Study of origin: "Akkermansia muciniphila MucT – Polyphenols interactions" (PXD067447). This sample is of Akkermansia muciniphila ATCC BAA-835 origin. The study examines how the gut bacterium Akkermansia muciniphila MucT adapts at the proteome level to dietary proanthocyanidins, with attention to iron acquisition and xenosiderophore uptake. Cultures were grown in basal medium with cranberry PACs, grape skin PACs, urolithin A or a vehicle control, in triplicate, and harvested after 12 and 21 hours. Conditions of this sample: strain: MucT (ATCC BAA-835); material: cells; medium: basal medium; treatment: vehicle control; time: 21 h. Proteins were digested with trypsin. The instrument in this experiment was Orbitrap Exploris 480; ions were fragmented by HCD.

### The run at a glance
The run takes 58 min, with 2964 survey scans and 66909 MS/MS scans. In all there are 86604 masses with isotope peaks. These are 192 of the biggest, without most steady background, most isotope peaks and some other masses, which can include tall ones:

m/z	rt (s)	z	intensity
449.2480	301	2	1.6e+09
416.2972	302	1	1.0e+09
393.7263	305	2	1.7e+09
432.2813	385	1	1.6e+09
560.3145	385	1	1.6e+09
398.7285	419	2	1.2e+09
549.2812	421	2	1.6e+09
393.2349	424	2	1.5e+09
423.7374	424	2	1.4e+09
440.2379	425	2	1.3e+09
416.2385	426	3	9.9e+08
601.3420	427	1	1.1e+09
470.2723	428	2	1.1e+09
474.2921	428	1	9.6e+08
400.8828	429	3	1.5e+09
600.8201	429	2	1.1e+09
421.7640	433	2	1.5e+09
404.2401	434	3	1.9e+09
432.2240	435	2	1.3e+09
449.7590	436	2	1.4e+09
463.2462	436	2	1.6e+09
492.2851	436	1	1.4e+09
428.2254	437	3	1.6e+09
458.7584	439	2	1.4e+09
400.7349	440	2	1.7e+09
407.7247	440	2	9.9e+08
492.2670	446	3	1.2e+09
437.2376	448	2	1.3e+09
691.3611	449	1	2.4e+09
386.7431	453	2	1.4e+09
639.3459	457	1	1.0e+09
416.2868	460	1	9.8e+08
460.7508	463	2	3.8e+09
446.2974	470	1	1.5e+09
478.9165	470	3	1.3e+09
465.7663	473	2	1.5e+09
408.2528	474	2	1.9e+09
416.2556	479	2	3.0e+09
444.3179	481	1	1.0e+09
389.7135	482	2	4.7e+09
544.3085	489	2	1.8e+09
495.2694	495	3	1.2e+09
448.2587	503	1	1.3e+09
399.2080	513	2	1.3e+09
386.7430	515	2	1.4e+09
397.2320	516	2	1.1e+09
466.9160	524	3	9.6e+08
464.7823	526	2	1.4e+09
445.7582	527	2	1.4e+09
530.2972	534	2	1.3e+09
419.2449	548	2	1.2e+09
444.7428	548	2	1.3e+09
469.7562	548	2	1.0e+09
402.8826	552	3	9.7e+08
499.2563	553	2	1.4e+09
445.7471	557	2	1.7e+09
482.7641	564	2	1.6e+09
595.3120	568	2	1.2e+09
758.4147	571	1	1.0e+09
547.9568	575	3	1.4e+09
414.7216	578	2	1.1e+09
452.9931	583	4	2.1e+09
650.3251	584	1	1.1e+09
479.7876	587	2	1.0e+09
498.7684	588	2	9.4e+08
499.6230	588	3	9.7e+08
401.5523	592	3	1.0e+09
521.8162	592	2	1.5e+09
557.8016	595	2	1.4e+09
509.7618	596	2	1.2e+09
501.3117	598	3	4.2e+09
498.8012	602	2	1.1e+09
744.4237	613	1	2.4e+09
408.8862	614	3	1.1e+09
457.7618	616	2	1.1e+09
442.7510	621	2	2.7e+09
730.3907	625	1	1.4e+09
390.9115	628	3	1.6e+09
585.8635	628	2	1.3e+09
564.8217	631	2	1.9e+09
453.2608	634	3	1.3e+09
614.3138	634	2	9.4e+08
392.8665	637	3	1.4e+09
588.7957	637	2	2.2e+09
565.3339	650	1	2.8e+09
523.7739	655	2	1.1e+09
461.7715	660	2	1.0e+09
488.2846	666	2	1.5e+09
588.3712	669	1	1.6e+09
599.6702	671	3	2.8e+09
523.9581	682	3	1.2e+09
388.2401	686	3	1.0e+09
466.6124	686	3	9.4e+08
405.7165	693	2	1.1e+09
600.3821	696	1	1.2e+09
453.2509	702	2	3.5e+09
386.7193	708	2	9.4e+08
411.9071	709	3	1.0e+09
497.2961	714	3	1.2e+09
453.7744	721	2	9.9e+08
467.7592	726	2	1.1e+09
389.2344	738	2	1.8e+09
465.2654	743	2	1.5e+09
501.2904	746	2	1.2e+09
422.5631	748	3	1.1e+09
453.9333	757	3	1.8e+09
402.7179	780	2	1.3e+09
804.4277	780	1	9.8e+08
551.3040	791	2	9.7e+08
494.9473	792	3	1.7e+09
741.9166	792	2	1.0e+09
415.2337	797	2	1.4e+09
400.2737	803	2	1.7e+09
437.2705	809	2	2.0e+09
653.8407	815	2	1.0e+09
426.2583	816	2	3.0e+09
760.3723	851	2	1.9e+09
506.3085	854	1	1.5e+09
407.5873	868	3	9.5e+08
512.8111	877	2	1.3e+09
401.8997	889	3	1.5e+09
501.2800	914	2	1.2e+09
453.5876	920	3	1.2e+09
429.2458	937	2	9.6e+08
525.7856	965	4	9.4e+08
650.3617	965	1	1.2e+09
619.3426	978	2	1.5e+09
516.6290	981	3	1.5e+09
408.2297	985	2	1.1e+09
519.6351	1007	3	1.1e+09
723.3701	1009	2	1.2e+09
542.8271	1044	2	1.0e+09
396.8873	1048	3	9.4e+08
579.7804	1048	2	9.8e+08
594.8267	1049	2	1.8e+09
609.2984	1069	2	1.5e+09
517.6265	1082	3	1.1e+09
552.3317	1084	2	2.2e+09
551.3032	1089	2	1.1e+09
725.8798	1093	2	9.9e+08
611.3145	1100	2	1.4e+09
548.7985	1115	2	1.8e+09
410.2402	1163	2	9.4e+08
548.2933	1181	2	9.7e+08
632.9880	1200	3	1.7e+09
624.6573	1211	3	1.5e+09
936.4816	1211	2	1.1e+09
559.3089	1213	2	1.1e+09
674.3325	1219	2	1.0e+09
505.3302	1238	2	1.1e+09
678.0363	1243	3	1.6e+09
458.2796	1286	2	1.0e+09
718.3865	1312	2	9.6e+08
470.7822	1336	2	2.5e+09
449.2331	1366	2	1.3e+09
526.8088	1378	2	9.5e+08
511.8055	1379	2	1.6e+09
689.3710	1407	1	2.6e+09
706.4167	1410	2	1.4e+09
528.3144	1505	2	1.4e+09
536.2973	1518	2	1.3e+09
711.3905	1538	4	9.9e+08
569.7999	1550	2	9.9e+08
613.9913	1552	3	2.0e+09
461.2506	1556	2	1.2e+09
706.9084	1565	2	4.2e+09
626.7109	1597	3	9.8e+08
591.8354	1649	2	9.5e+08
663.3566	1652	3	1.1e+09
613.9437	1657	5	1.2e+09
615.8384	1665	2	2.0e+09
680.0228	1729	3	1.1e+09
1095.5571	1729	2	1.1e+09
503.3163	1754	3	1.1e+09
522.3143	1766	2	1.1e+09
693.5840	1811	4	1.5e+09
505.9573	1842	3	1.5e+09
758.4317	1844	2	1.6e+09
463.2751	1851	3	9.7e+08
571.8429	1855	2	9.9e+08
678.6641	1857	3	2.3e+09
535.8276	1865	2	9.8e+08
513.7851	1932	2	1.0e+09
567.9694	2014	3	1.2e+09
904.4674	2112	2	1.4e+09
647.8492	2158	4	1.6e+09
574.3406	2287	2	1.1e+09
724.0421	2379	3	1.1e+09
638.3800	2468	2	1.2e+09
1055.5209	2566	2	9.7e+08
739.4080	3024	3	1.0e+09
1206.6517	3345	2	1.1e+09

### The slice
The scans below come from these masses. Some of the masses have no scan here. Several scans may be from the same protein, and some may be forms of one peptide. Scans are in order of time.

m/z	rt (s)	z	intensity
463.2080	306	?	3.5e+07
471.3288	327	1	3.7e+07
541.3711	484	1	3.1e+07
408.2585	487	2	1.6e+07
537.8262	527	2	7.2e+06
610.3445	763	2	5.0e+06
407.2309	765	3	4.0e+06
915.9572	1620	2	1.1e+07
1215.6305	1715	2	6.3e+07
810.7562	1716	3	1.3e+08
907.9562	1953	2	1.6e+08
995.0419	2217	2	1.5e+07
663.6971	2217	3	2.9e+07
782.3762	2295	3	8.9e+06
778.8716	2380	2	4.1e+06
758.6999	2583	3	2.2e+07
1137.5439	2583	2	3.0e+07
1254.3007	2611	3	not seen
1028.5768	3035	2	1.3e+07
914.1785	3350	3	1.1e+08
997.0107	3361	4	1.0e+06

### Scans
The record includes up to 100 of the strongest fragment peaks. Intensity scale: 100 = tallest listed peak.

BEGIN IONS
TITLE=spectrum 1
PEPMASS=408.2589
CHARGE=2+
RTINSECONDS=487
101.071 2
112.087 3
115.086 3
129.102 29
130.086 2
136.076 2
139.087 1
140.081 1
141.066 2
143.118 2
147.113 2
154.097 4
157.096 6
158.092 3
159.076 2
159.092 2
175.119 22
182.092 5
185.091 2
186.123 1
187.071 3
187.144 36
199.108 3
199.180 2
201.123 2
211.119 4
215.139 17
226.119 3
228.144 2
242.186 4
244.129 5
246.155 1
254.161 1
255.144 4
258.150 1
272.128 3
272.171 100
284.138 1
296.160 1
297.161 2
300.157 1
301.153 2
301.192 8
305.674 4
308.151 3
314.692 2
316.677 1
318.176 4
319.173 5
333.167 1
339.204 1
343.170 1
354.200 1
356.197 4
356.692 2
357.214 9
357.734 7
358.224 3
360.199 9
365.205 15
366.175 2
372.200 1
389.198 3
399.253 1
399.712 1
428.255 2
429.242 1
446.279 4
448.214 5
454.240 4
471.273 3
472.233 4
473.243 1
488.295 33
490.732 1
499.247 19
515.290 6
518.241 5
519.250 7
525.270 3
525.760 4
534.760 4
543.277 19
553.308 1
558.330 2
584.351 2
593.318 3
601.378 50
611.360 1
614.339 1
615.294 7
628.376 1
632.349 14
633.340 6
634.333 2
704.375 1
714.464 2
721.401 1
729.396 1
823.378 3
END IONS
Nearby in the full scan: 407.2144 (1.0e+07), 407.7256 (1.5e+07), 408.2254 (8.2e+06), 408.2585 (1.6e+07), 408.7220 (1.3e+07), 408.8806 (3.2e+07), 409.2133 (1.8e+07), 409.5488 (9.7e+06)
What it could be: {"TLIKNAR": "99%"}
Identified fragments:
- Imm-R-NH3, 112.087
- y1-NH3, 158.092
- y1, 175.119
- a2, 187.144
- b2, 215.139
- y2-H2O, 228.144
- y2, 246.155
- y5++, 301.192
- y3-NH3, 343.170
- y6++, 357.734
- y3, 360.199
- parent-H2O++, 399.253
- y4, 488.295
- y5-NH3, 584.351
- y5, 601.378
- y6, 714.464

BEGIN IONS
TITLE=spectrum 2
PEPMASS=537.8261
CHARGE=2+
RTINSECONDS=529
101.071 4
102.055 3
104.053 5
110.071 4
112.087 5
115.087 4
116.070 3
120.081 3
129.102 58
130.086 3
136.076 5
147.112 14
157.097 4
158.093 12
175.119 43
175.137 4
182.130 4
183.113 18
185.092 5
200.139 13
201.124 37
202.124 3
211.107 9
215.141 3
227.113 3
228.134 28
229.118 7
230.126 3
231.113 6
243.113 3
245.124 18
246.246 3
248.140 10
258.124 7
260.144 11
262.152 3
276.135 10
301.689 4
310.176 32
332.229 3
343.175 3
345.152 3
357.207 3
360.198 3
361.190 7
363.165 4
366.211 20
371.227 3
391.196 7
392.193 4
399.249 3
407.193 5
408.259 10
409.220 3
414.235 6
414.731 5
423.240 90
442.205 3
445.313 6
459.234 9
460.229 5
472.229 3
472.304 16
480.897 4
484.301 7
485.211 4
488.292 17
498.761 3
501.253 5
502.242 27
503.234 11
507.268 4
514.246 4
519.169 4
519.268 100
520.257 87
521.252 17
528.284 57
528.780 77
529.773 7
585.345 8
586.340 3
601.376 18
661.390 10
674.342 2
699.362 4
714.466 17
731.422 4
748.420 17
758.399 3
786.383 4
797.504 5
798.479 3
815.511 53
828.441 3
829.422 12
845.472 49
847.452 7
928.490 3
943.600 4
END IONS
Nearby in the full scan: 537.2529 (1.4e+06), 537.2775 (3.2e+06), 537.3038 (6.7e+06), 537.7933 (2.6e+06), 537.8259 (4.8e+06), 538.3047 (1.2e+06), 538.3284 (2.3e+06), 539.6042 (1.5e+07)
Compared with scan 1, the neutral mass is about 259.13 Da heavier. Recurring here: that scan's y1, y3, y4, y5 and y6.
What it could be: {"MKTLIKNAR": "99%"}
Identified fragments:
- Imm-M, 104.053
- Imm-R-NH3, 112.087
- y1-NH3, 158.093
- y1, 175.119
- b2-NH3, 243.113
- b2, 260.144
- b3-H2O, 343.175
- y3, 360.198
- b3, 361.190
- y7-H2O++, 399.249
- y7++, 408.259
- y8++, 472.304
- y4, 488.292
- y5, 601.376
- y6, 714.466
- y7-H2O, 797.504
- y7-NH3, 798.479
- y7, 815.511
- y8, 943.600

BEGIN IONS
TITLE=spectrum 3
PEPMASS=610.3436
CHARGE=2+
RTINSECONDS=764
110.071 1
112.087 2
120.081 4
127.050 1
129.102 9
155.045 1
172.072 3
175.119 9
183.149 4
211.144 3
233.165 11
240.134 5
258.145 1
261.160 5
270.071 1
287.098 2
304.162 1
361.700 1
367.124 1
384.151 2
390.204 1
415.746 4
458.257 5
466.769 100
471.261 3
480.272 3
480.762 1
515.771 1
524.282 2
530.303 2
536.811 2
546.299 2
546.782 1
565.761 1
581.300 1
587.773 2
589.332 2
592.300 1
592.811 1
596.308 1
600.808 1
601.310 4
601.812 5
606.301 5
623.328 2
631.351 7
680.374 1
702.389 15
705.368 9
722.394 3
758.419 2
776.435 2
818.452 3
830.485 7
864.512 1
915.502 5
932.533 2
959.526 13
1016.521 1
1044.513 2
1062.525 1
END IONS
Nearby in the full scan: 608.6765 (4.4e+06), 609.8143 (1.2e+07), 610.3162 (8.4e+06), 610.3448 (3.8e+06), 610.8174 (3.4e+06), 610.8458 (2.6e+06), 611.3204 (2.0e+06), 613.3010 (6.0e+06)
What it could be: {"FIEKATANGIR": "99%"}
Identified fragments:
- Imm-R-NH3, 112.087
- Imm-F, 120.081
- y1, 175.119
- a2, 233.165
- b2, 261.160
- b3, 390.204
- y8++, 415.746
- y9-H2O++, 471.261
- y9++, 480.272
- y5, 530.303
- y10++, 536.811
- b5, 589.332
- y6, 631.351
- y7, 702.389
- y8, 830.485
- y9, 959.526

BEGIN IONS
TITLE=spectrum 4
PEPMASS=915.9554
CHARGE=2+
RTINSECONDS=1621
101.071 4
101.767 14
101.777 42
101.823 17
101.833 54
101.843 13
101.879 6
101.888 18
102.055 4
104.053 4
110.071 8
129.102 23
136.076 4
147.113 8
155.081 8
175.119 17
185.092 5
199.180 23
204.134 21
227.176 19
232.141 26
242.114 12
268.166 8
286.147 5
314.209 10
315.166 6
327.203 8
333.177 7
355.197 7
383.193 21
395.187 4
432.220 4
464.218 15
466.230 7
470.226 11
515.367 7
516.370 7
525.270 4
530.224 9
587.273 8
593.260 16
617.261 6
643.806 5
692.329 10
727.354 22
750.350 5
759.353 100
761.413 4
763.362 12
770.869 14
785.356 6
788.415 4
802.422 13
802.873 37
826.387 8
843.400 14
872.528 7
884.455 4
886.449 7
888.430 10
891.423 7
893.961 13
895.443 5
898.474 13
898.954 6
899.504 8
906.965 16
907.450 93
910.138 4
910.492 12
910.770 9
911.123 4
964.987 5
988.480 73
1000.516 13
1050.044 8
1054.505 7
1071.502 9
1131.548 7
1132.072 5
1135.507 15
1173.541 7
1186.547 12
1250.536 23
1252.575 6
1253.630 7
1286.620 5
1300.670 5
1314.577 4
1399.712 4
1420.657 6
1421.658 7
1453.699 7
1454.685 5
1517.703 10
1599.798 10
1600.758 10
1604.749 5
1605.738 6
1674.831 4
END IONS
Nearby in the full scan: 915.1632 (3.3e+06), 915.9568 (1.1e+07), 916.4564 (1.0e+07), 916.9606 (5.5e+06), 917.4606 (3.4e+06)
What it could be: {"IISPGIDM[+15.9949]PGAAVEMEGK": "99%"}
Identified fragments:
- Imm-E, 102.055
- Imm-M, 104.053
- y1-H2O, 129.102
- y1, 147.113
- internal PG, 155.081
- internal SP, 185.092
- a2, 199.180
- y2, 204.134
- b2, 227.176
- internal SPG, 242.114
- internal PGI, 268.166
- b3, 314.209
- y3-H2O, 315.166
- y3, 333.177
- internal ISPG, 355.197
- internal PGID, 383.193
- y4, 464.218
- internal PGAAVE, 525.270
- y5, 593.260
- y12-NH3++, 617.261
- y6, 692.329
- y15-CH4SO++, 727.354
- y15-H2O++, 750.350
- y15++, 759.353
- y7, 763.362
- y16-CH4SO++, 770.869
- y16++, 802.873
- y9, 891.423
- parent-NH3++, 907.450
- y10, 988.480
- y11, 1135.507
- y12-CH4SO, 1186.547
- y12, 1250.536
- y14, 1420.657
- y14 M+1, 1421.658
- y15-CH4SO, 1453.699
- y15, 1517.703
- y16, 1604.749

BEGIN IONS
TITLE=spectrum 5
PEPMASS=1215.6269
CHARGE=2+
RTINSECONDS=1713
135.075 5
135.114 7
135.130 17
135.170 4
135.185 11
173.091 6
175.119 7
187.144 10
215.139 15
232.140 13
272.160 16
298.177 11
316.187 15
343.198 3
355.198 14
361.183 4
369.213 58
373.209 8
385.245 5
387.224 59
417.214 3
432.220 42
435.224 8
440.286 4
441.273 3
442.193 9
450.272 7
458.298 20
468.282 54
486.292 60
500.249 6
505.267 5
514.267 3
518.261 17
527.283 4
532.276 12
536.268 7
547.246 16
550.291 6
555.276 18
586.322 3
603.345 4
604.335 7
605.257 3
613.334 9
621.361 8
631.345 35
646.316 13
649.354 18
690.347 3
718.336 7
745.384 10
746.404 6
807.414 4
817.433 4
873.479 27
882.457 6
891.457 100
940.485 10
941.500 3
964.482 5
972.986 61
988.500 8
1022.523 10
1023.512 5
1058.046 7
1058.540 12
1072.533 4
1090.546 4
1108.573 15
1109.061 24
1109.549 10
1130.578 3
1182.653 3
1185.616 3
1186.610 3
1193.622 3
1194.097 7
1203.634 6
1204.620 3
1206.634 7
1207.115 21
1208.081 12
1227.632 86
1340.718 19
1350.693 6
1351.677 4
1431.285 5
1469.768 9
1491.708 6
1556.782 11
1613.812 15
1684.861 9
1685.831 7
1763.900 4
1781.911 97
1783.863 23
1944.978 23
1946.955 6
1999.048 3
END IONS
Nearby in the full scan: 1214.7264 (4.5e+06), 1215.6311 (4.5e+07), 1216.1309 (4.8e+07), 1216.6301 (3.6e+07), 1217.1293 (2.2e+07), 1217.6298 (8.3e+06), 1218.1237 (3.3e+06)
What it could be: {"TITAVYPAGSELPAADKVVDAEGR": "99%"}
Identified fragments:
- internal TA, 173.091
- y1, 175.119
- a2, 187.144
- b2, 215.139
- y2, 232.140
- internal TAV, 272.160
- b3-H2O, 298.177
- b3, 316.187
- internal DKV, 343.198
- y3, 361.183
- b4-H2O, 369.213
- internal ITAV, 385.245
- b4, 387.224
- y4, 432.220
- internal TAVY, 435.224
- internal PAGSE, 442.193
- a5, 458.298
- b5-H2O, 468.282
- b5, 486.292
- y5, 547.246
- internal PAGSEL, 555.276
- a6, 621.361
- b6-H2O, 631.345
- y6, 646.316
- b6, 649.354
- y7, 745.384
- b7, 746.404
- y16++, 807.414
- y8, 873.479
- y18-H2O++, 882.457
- y18++, 891.457
- y19-NH3++, 964.482
- y19++, 972.986
- y9, 988.500
- y20++, 1022.523
- y21++, 1058.046
- y21++ M+1, 1058.540
- b11-H2O, 1072.533
- b11, 1090.546
- y22++, 1108.573
- y11, 1130.578
- b12-H2O, 1185.616
- b12-H2O M+1, 1186.610
- b12, 1203.634
- parent-H2O++, 1206.634
- parent-NH3++, 1207.115
- y12, 1227.632
- y13, 1340.718
- y14, 1469.768
- y15, 1556.782
- y16, 1613.812
- y17, 1684.861
- y18-H2O, 1763.900
- y18, 1781.911
- y19, 1944.978
- b20, 1999.048

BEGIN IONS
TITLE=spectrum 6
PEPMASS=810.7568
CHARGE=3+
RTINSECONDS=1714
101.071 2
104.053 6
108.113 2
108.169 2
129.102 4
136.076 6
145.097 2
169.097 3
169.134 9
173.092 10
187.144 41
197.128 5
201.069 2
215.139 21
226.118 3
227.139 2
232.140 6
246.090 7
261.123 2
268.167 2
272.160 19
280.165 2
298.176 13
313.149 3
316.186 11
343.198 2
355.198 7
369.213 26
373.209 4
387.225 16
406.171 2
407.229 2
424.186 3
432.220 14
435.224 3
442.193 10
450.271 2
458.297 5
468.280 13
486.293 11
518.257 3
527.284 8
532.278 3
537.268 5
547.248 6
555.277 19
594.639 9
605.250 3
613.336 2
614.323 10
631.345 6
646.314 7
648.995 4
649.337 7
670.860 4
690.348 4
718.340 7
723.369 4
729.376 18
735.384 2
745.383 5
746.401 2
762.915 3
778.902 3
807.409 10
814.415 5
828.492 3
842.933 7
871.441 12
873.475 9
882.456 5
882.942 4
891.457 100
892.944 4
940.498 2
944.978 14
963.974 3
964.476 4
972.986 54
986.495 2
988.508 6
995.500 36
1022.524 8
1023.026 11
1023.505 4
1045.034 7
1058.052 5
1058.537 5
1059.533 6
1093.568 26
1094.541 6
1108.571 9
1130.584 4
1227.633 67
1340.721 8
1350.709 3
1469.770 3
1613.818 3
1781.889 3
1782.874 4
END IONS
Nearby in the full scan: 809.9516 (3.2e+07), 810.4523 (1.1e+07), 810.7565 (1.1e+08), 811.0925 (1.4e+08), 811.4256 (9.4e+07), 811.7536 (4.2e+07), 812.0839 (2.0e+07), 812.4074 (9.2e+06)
Same neutral mass as scan 5, at another charge and at about the same time. Shared peaks include scan 5's y16, y16++, y18, y18++, y19++, y20++, y21++ and y22++.
What it could be: {"TITAVYPAGSELPAADKVVDAEGR": "99%"}
Identified fragments:
- Imm-Y, 136.076
- internal TA-CO, 145.097
- internal PA, 169.097
- internal TA, 173.092
- a2, 187.144
- b2-H2O, 197.128
- b2, 215.139
- internal PAG, 226.118
- y2, 232.140
- internal YP, 261.123
- internal TAV, 272.160
- b3-H2O, 298.176
- internal PAGS, 313.149
- b3, 316.186
- internal DKV, 343.198
- b4-H2O, 369.213
- b4, 387.225
- y4, 432.220
- internal TAVY, 435.224
- internal PAGSE, 442.193
- a5, 458.297
- b5-H2O, 468.280
- b5, 486.293
- y5, 547.248
- internal PAGSEL, 555.277
- y12++, 614.323
- b6-H2O, 631.345
- y6, 646.314
- y13++, 670.860
- y14++, 735.384
- y7, 745.383
- b7, 746.401
- y15++, 778.902
- y16++, 807.409
- y17++, 842.933
- y8, 873.475
- y18-H2O++, 882.456
- y18-NH3++, 882.942
- y18++, 891.457
- y19-H2O++, 963.974
- y19-NH3++, 964.476
- y19++, 972.986
- y9, 988.508
- y20++, 1022.524
- y20++ M+1, 1023.026
- y21++, 1058.052
- y10, 1059.533
- y22++, 1108.571
- y11, 1130.584
- y12, 1227.633
- y13, 1340.721
- y14, 1469.770
- y16, 1613.818
- y18, 1781.889

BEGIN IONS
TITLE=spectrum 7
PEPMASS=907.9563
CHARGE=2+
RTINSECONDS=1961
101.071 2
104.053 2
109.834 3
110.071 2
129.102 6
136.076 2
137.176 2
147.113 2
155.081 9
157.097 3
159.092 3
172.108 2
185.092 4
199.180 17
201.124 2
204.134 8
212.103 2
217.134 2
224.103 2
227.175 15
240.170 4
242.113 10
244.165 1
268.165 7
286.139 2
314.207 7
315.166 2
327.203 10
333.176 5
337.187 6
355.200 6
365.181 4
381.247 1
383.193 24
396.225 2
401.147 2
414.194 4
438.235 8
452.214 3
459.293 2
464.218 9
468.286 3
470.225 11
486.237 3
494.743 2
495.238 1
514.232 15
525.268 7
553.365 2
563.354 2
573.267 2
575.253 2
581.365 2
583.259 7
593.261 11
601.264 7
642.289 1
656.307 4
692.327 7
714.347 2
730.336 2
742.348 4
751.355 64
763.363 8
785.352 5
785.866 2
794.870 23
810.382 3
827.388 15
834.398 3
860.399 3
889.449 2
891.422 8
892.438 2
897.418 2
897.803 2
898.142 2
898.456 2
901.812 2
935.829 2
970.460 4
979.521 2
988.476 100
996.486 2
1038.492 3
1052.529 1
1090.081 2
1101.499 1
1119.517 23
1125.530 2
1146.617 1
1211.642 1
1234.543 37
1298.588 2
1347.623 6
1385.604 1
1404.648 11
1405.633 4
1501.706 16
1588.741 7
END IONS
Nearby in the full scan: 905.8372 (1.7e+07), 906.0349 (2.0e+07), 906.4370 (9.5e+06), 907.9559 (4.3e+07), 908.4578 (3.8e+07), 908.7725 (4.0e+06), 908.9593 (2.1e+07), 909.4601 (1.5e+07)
Relative to scan 4, this peptide measures about 16.00 Da lighter. Shared peaks include scan 4's y2, y3, y4, y5, y6, y7, y9 and y10. Moved by the same mass, divided by the ion's charge: that scan's y11 to 1119.517, y12 to 1234.543, y14 to 1404.648, y15 to 1501.706, y15++ to 751.355.
What it could be: {"IISPGIDMPGAAVEMEGK": "99%"}
Identified fragments:
- Imm-M, 104.053
- y1-H2O, 129.102
- y1, 147.113
- internal PG, 155.081
- internal SP-CO, 157.097
- internal SP, 185.092
- a2, 199.180
- internal IS, 201.124
- y2, 204.134
- internal SPG-H2O, 224.103
- b2, 227.175
- internal SPG, 242.113
- internal PGI, 268.165
- internal GID, 286.139
- b3, 314.207
- y3-H2O, 315.166
- y3, 333.176
- internal ISPG, 355.200
- internal PGID, 383.193
- internal PGAAV, 396.225
- internal DMPG, 401.147
- y4, 464.218
- b5, 468.286
- y10++, 494.743
- internal PGIDM, 514.232
- internal PGAAVE, 525.268
- b6-H2O, 563.354
- y5-H2O, 575.253
- b6, 581.365
- y5, 593.261
- y6, 692.327
- y15-H2O++, 742.348
- y15++, 751.355
- y7, 763.363
- y16-H2O++, 785.866
- y16++, 794.870
- y8, 834.398
- y9, 891.422
- y10-H2O, 970.460
- y10, 988.476
- y11-H2O, 1101.499
- y11, 1119.517
- y12, 1234.543
- y13, 1347.623
- y14, 1404.648
- y15, 1501.706
- y16, 1588.741

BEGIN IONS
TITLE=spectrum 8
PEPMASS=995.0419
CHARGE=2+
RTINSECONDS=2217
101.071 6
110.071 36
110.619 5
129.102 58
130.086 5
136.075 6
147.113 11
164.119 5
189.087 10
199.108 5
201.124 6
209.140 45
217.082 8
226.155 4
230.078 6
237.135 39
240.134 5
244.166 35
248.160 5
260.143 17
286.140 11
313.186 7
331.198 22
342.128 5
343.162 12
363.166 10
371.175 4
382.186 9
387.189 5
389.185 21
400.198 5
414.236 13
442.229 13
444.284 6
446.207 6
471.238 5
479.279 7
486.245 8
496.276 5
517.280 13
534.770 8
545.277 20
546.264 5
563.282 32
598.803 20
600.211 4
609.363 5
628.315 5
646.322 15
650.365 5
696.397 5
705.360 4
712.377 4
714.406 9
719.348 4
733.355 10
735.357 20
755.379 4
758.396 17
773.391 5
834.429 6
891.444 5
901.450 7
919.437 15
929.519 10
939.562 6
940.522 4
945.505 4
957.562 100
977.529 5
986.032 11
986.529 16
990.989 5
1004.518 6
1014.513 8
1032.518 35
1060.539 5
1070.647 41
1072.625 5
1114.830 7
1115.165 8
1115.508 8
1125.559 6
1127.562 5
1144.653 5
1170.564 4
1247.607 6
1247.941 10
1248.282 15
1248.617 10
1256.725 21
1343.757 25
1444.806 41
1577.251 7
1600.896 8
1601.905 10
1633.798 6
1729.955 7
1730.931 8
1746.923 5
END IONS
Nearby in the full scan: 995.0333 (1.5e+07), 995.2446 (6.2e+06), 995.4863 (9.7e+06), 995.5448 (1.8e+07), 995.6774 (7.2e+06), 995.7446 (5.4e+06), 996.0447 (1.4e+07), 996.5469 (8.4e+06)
What it could be: {"MKEGVTSWLPTTLTLSPK": "99%"}
Identified fragments:
- y1-H2O, 129.102
- y1-NH3, 130.086
- y1, 147.113
- internal TS, 189.087
- internal PT, 199.108
- internal VT, 201.124
- y2-H2O, 226.155
- y2, 244.166
- b2, 260.143
- internal EGV, 286.140
- y3-H2O, 313.186
- y3, 331.198
- b3-H2O, 371.175
- internal EGVT, 387.189
- b3, 389.185
- internal KEGV, 414.236
- y4, 444.284
- b4, 446.207
- y9++, 479.279
- a5, 517.280
- b5, 545.277
- b6-H2O, 628.315
- b6, 646.322
- a7, 705.360
- b7, 733.355
- a8, 891.444
- b8, 919.437
- y17++, 929.519
- y9, 957.562
- parent-H2O++, 986.032
- parent-NH3++, 986.529
- a9, 1004.518
- b9-H2O, 1014.513
- b9, 1032.518
- y10, 1070.647
- y11, 1256.725
- y12, 1343.757
- y13, 1444.806
- y15, 1600.896
- y15 M+1, 1601.905

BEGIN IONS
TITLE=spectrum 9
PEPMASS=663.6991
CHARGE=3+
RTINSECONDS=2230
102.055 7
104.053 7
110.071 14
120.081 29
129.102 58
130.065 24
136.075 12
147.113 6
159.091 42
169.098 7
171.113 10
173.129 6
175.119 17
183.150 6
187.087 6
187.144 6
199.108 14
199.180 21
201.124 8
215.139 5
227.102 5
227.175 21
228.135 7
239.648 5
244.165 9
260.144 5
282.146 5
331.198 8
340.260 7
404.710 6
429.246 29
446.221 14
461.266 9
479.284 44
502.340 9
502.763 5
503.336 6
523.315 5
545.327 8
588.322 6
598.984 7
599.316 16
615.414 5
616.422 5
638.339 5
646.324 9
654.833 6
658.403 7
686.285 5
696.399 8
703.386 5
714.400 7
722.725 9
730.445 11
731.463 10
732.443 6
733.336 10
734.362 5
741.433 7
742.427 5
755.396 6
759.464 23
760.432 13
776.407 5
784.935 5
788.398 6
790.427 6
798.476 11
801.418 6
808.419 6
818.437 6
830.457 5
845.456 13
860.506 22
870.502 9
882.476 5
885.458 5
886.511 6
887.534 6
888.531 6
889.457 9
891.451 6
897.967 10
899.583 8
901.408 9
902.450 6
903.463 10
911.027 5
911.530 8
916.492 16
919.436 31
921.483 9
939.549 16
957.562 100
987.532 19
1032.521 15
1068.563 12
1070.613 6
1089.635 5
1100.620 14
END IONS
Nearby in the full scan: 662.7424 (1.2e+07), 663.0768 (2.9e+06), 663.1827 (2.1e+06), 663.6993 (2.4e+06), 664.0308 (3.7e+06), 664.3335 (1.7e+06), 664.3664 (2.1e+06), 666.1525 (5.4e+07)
The same neutral mass as scan 8, in a different charge state and at about the same time. Shared peaks include scan 8's b6, b8, b9, y1, y2, y3, y9 and y9++.
What it could be: {"MKEGVTSWLPTTLTLSPK": "99%"}
Identified fragments:
- Imm-E, 102.055
- Imm-M, 104.053
- y1-H2O, 129.102
- y1, 147.113
- Imm-W, 159.091
- y2, 244.165
- b2, 260.144
- y3, 331.198
- y9++, 479.284
- y5, 545.327
- b6, 646.324
- y13-NH3++, 714.400
- y7-NH3, 742.427
- y7, 759.464
- y8, 860.506
- b8, 919.436
- y9-H2O, 939.549
- y9, 957.562
- b9, 1032.521

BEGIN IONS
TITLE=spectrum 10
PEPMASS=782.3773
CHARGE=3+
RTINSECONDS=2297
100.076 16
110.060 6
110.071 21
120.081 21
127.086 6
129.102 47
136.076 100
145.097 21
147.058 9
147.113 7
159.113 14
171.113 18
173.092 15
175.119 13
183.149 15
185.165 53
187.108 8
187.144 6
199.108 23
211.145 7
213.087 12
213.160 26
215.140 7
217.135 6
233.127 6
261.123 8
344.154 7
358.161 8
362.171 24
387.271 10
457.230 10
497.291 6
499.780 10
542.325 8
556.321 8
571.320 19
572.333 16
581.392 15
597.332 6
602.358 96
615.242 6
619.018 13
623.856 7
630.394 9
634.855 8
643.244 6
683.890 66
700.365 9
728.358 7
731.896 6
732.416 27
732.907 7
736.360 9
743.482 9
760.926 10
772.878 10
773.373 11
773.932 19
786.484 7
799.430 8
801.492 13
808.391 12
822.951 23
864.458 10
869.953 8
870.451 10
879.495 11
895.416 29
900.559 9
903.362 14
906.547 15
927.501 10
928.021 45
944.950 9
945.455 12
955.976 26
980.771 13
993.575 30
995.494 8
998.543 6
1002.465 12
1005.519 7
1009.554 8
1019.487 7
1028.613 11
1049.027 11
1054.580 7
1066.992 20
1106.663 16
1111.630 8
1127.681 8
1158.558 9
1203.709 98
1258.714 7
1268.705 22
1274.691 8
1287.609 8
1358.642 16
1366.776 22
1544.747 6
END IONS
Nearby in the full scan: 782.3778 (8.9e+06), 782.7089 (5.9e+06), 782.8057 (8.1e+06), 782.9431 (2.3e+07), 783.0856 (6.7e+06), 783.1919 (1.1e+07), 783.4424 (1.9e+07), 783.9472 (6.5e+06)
What it could be: {"VLEDVC[+71.0371]ASVAEYMKNQEFAK": "90%"}
Identified fragments:
- Imm-F, 120.081
- y1-H2O, 129.102
- Imm-Y, 136.076
- y1, 147.113
- a2, 185.165
- b2, 213.160
- internal LED, 358.161
- b4, 457.230
- y6, 736.360
- y13++, 772.878
- y13++ M+1, 773.373
- y14++, 808.391
- y7, 864.458
- y15++, 895.416
- y16++, 944.950
- y16++ M+1, 945.455
- y8, 995.494
- y17++, 1002.465
- y18++, 1066.992
- y9, 1158.558
- y10, 1287.609
- y11, 1358.642
- y13, 1544.747

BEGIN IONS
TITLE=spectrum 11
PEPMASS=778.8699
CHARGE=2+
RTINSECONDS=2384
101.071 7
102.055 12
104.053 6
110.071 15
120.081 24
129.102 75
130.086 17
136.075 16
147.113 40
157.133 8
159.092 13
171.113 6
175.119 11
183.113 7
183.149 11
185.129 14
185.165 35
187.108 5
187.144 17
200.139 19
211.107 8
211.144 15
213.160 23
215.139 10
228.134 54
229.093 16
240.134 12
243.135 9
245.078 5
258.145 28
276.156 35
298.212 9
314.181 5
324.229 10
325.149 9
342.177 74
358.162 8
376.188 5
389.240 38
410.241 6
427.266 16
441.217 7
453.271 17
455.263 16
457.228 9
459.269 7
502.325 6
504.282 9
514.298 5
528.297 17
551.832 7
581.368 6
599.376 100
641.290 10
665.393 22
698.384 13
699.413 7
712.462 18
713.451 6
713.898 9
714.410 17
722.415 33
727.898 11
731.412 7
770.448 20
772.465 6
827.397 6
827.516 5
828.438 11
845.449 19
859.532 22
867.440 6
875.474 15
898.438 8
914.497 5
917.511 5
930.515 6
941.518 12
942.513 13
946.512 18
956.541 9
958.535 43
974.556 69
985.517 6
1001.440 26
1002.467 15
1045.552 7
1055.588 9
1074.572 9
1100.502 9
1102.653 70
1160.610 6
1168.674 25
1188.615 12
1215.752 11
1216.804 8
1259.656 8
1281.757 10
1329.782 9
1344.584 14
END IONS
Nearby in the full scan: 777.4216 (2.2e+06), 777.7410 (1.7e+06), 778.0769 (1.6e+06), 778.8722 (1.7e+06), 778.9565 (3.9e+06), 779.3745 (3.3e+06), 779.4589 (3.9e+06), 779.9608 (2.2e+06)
Against scan 10, this peptide measures about 788.38 Da lighter. Recurring here: scan 10's b2, b4 and y1.
What it could be: {"VLEDVCASVAEYMK": "90%"}
Identified fragments:
- Imm-E, 102.055
- Imm-M, 104.053
- y1-H2O, 129.102
- y1-NH3, 130.086
- Imm-Y, 136.075
- y1, 147.113
- a2, 185.165
- b2, 213.160
- y3, 441.217
- b4, 457.228
- y5, 641.290
- y7, 827.397
- y8, 898.438
- y9, 1001.440
- y10, 1100.502
- y12, 1344.584
Apparently also in the isolation window: INNLKDFLPLLEK, 2+, precursor 778.96. Ions: b2 228.134, y2 276.156, b3 342.177, y3 389.240, b4 455.263, y4 502.325, y5 599.376, b6 698.384, y6 712.462, b7 845.449, y7 859.532, b8 958.535, y8 974.556, b9 1055.588, y9 1102.653, b10 1168.674, b11 1281.757, y11 1329.782

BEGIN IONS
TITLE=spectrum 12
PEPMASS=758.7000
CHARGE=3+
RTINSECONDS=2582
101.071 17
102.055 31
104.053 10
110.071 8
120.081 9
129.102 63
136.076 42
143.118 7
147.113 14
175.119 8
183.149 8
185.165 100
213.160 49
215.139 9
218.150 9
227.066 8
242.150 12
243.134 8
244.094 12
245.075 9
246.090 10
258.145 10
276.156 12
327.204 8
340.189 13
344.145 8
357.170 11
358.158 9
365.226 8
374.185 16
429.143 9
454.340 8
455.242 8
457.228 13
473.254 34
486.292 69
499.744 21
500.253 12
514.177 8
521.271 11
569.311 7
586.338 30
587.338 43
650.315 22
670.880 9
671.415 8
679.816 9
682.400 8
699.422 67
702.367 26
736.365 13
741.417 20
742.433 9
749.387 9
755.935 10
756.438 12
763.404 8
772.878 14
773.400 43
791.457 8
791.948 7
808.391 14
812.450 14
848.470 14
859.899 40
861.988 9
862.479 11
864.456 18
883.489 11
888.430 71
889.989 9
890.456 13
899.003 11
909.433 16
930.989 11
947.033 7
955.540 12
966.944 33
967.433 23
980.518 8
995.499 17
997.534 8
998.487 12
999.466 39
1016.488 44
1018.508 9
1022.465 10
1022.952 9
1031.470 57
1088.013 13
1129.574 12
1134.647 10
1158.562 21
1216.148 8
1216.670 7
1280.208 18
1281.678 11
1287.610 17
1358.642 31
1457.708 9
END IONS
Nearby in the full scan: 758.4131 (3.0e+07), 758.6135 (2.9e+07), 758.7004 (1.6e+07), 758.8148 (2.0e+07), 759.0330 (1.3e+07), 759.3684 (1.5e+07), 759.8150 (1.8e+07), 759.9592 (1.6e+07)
Relative to scan 10, this peptide measures about 71.03 Da lighter. Recurring here: scan 10's y6, y7, y8, y9, y10, y11, y13++ and y14++. Shifted by that mass, divided by the ion's charge: scan 10's y15++ to 859.899, y16++ to 909.433, y17++ to 966.944, y18++ to 1031.470.
What it could be: {"VLEDVCASVAEYMKNQEFAK": "99%"}
Identified fragments:
- Imm-Q, 101.071
- Imm-E, 102.055
- Imm-M, 104.053
- Imm-F, 120.081
- y1-H2O, 129.102
- Imm-Y, 136.076
- y1, 147.113
- a2, 185.165
- b2, 213.160
- y2, 218.150
- internal ASV, 258.145
- internal EDV, 344.145
- b4, 457.228
- y11++, 679.816
- y6, 736.365
- y13++, 772.878
- y14++, 808.391
- y15++, 859.899
- y7, 864.456
- y16++, 909.433
- y17++, 966.944
- y8, 995.499
- y18-H2O++, 1022.465
- y18-NH3++, 1022.952
- y18++, 1031.470
- y19++, 1088.013
- y9, 1158.562
- y10, 1287.610
- y11, 1358.642
- y12, 1457.708
Apparently also in the isolation window: MNKVLIPTKLSDVAANTLKTAGYEVIQDADTPLEK, 5+, precursor 758.21. Ions: b2 246.090, y2 276.156, b3 374.185, b4 473.254, y4 486.292, b5 586.338, y5 587.338, b6 699.422, y6 702.367, y7 773.400, y8 888.430, y9 1016.488, y10 1129.574

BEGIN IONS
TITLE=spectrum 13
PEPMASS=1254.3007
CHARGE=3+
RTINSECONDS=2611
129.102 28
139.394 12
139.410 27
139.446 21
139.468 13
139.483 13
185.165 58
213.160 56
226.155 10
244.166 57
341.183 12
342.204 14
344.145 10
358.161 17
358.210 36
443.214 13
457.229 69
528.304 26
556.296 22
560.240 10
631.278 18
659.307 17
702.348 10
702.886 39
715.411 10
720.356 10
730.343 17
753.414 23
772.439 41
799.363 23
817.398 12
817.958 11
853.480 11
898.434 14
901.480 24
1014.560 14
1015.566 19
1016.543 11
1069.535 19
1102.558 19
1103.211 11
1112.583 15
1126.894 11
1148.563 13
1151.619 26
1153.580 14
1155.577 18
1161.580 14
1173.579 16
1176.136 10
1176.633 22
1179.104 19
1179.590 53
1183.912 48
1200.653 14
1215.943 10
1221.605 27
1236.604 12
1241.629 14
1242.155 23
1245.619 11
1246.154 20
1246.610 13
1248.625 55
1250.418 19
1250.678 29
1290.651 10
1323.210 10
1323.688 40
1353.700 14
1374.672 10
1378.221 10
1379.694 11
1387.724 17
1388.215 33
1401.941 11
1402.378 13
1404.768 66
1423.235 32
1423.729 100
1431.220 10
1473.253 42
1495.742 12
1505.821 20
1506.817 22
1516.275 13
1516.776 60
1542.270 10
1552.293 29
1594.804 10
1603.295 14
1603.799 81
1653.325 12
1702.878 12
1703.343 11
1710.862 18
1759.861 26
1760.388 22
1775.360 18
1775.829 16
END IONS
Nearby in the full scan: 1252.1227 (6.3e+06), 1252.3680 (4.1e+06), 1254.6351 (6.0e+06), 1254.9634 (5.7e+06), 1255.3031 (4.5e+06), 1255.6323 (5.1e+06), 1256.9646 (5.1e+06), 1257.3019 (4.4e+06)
Compared with scan 12, the neutral mass is about 1486.80 Da heavier. The peaks in common include scan 12's b2 and b4. Shifted by that mass, divided by the ion's charge: scan 12's y11++ to 1423.235 (y25++ here), y13++ to 1516.275 (y27++ here), y15++ to 1603.295 (y29++ here).
What it could be: {"VLEDVCASVAEYMKNQEFAKTPGVHLEGPFINPK": "99%"}
Identified fragments:
- y1-H2O, 129.102
- a2, 185.165
- b2, 213.160
- y2-H2O, 226.155
- y2, 244.166
- y3-NH3, 341.183
- b3, 342.204
- internal EDV, 344.145
- internal LED, 358.161
- y3, 358.210
- b4, 457.229
- a5, 528.304
- b5, 556.296
- b6, 659.307
- a7, 702.348
- y13++, 702.886
- y6, 715.411
- b7, 730.343
- y14++, 753.414
- y7, 772.439
- b8-H2O, 799.363
- b9-H2O, 898.434
- y8, 901.480
- y9, 1014.560
- y10, 1151.619
- y21++, 1176.136
- y21++ M+1, 1176.633
- y22++, 1241.629
- parent-NH3+++, 1248.625
- y11, 1250.678
- y24++, 1387.724
- y24++ M+1, 1388.215
- y13, 1404.768
- y25++, 1423.235
- y25++ M+1, 1423.729
- y14, 1505.821
- y14 M+1, 1506.817
- y27++, 1516.275
- y29-NH3++, 1594.804
- y29++, 1603.295

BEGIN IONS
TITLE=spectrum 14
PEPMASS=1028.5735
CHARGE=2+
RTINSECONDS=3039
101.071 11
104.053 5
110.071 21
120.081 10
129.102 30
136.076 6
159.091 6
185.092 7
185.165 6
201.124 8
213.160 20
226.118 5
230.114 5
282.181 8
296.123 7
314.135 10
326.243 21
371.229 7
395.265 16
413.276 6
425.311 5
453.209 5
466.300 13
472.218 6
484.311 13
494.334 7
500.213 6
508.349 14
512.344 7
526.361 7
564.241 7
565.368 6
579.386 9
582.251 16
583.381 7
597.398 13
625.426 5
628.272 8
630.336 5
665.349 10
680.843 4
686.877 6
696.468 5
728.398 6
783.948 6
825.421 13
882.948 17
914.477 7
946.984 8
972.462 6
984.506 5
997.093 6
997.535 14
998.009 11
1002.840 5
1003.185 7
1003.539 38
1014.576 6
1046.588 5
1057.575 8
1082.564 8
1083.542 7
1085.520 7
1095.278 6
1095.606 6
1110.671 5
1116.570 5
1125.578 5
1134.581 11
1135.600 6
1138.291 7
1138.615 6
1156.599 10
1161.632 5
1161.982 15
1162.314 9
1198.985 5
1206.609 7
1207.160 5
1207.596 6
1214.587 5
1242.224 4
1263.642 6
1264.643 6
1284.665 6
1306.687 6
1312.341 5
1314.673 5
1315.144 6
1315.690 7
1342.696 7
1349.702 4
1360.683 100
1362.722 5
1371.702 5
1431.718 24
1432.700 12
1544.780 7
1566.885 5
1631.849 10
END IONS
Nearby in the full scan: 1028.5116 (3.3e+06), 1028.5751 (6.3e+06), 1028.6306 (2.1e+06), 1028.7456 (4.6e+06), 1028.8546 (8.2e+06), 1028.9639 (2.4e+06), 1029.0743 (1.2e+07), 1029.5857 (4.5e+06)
What it could be: {"VLLVSLAPEMPGAIEFIEK": "99%"}
Identified fragments:
- Imm-M, 104.053
- Imm-F, 120.081
- y1-H2O, 129.102
- a2, 185.165
- b2, 213.160
- internal PGA, 226.118
- internal LAP, 282.181
- b3, 326.243
- y3-H2O, 371.229
- internal LLVS, 413.276
- b4, 425.311
- b5-H2O, 494.334
- b5, 512.344
- b6, 625.426
- y5, 665.349
- y12++, 680.843
- b7, 696.468
- y9, 1003.539
- y10-H2O, 1116.570
- y10, 1134.581
- y11, 1263.642
- y11 M+1, 1264.643
- y12, 1360.683
- y13, 1431.718
- y14, 1544.780
- y15, 1631.849

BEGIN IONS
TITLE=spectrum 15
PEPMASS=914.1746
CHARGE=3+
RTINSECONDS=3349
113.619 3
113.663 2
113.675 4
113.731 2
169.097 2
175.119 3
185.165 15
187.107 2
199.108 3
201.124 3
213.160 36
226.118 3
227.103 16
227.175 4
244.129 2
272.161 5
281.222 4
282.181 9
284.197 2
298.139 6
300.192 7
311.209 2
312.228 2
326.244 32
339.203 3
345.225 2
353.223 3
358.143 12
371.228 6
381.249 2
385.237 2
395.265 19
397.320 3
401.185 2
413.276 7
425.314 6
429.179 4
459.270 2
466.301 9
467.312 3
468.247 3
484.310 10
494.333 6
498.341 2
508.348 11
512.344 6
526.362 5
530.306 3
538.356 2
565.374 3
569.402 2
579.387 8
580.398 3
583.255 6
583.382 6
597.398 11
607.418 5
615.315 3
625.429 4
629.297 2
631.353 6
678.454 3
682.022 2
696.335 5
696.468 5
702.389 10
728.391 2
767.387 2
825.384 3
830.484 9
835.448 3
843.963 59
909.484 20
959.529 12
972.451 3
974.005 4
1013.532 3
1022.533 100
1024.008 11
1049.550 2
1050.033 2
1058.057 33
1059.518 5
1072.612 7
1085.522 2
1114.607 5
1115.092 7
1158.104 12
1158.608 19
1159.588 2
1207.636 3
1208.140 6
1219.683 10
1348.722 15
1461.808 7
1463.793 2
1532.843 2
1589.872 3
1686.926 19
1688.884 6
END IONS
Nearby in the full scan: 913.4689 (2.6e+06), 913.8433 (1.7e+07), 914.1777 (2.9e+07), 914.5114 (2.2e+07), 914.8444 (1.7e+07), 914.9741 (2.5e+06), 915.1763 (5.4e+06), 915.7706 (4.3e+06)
What it could be: {"VLLVSLAPEMPGAIEFIEKATANGIR as its M+1 isotope": "90%"}
Identified fragments:
- internal AP, 169.097
- y1, 175.119
- a2, 185.165
- internal VS, 187.107
- internal PE-CO, 199.108
- internal SL, 201.124
- b2, 213.160
- internal PGA, 226.118
- internal PE, 227.103
- internal LL, 227.175
- internal ATA, 244.129
- internal SLA, 272.161
- internal LAP, 282.181
- internal APE, 298.139
- internal LVS, 300.192
- b3, 326.244
- internal PGAI, 339.203
- y3, 345.225
- internal PEM, 358.143
- internal IEK, 371.228
- a4, 397.320
- internal LLVS, 413.276
- b4, 425.314
- internal APEM, 429.179
- y4, 459.270
- internal PGAIE, 468.247
- b5-H2O, 494.333
- b5, 512.344
- y5, 530.306
- internal PEMPGA, 583.255
- b6-H2O, 607.418
- internal PGAIEF, 615.315
- b6, 625.429
- y6, 631.353
- b7-H2O, 678.454
- b7, 696.468
- y7, 702.389
- y8, 830.484
- y16-NH3++, 835.448
- y16++, 843.963
- y17++, 909.484
- y9, 959.529
- y18++, 974.005
- y19-H2O++, 1013.532
- y19++, 1022.533
- y20++, 1058.057
- y10, 1072.612
- y22++, 1158.104
- y22++ M+1, 1158.608
- y23++, 1207.636
- y23++ M+1, 1208.140
- y11, 1219.683
- y12, 1348.722
- y13, 1461.808
- y14, 1532.843
- y15, 1589.872
- y16, 1686.926

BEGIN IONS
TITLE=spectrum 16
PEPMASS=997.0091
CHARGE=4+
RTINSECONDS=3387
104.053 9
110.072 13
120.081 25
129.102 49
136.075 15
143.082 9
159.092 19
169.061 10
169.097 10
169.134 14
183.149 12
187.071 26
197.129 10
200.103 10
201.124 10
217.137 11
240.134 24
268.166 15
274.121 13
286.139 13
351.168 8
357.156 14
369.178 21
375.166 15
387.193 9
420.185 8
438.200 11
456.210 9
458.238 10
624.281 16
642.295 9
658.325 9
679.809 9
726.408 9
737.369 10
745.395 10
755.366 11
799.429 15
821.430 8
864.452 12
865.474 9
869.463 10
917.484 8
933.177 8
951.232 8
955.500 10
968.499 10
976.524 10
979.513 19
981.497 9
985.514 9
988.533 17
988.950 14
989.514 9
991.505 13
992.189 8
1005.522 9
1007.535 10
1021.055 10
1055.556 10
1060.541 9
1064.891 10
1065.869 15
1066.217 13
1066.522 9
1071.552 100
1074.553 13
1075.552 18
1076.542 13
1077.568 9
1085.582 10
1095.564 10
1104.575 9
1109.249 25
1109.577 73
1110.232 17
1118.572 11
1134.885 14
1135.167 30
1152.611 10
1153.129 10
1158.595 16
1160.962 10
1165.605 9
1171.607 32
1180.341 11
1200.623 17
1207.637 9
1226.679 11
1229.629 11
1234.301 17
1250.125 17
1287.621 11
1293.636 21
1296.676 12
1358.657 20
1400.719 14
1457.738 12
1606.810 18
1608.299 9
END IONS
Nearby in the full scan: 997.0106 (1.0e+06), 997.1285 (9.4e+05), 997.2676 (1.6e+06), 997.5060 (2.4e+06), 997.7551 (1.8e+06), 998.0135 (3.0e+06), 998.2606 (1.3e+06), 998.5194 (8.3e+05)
Compared with scan 12, the neutral mass is about 1710.93 Da heavier. Recurring here: that scan's y7, y10, y11 and y12.
What it could be: {"EGVTSWLPTTLTLSPKVLEDVCASVAEYMKNQEFAK": "90%"}
Identified fragments:
- Imm-M, 104.053
- Imm-F, 120.081
- y1-H2O, 129.102
- Imm-Y, 136.075
- Imm-W, 159.092
- b2-H2O, 169.061
- b2, 187.071
- y2-NH3, 201.124
- internal VCA, 274.121
- b3, 286.139
- internal TSW-H2O, 357.156
- b4-H2O, 369.178
- internal TSW, 375.166
- b4, 387.193
- b5-H2O, 456.210
- b6-H2O, 642.295
- b7-H2O, 755.366
- y7, 864.452
- y27+++, 1005.522
- y29+++, 1071.552
- b20-H2O++, 1075.552
- y30+++, 1109.249
- y30+++ M+1, 1109.577
- y22++, 1250.125
- y10, 1287.621
- y23++, 1293.636
- y11, 1358.657
- y25++, 1400.719
- y12, 1457.738
- y29++, 1606.810

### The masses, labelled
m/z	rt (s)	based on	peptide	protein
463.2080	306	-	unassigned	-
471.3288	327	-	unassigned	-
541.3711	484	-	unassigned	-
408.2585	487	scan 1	TLIKNAR	N-acetylglucosamine-6-phosphate deacetylase (B2UQP5)
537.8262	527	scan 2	MKTLIKNAR	N-acetylglucosamine-6-phosphate deacetylase (B2UQP5)
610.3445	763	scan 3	FIEKATANGIR	N-acetylglucosamine-6-phosphate deacetylase (B2UQP5)
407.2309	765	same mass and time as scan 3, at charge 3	FIEKATANGIR	N-acetylglucosamine-6-phosphate deacetylase (B2UQP5)
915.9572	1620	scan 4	IISPGIDM[+15.9949]PGAAVEMEGK	N-acetylglucosamine-6-phosphate deacetylase (B2UQP5)
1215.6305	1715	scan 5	TITAVYPAGSELPAADKVVDAEGR	N-acetylglucosamine-6-phosphate deacetylase (B2UQP5)
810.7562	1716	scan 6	TITAVYPAGSELPAADKVVDAEGR	N-acetylglucosamine-6-phosphate deacetylase (B2UQP5)
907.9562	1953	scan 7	IISPGIDMPGAAVEMEGK	N-acetylglucosamine-6-phosphate deacetylase (B2UQP5)
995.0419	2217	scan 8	MKEGVTSWLPTTLTLSPK	N-acetylglucosamine-6-phosphate deacetylase (B2UQP5)
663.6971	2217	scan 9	MKEGVTSWLPTTLTLSPK	N-acetylglucosamine-6-phosphate deacetylase (B2UQP5)
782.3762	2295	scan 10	VLEDVC[+71.0371]ASVAEYMKNQEFAK	N-acetylglucosamine-6-phosphate deacetylase (B2UQP5)
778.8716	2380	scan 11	VLEDVCASVAEYMK	N-acetylglucosamine-6-phosphate deacetylase (B2UQP5)
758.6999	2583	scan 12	VLEDVCASVAEYMKNQEFAK	N-acetylglucosamine-6-phosphate deacetylase (B2UQP5)
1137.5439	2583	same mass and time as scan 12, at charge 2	VLEDVCASVAEYMKNQEFAK	N-acetylglucosamine-6-phosphate deacetylase (B2UQP5)
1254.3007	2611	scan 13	VLEDVCASVAEYMKNQEFAKTPGVHLEGPFINPK	N-acetylglucosamine-6-phosphate deacetylase (B2UQP5)
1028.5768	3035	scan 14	VLLVSLAPEMPGAIEFIEK	N-acetylglucosamine-6-phosphate deacetylase (B2UQP5)
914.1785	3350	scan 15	VLLVSLAPEMPGAIEFIEKATANGIR as its M+1 isotope	-
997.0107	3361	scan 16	EGVTSWLPTTLTLSPKVLEDVCASVAEYMKNQEFAK	N-acetylglucosamine-6-phosphate deacetylase (B2UQP5)

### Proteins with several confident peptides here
- Scans 1, 2, 3, 4, 5, 6, 7, 8, 9, 10, 11, 12, 13, 14 and 16: 11 peptides of N-acetylglucosamine-6-phosphate deacetylase (Amuc_0948, B2UQP5). These scans cover residues 1-51, 86-137 and 164-189 of its 382 residues.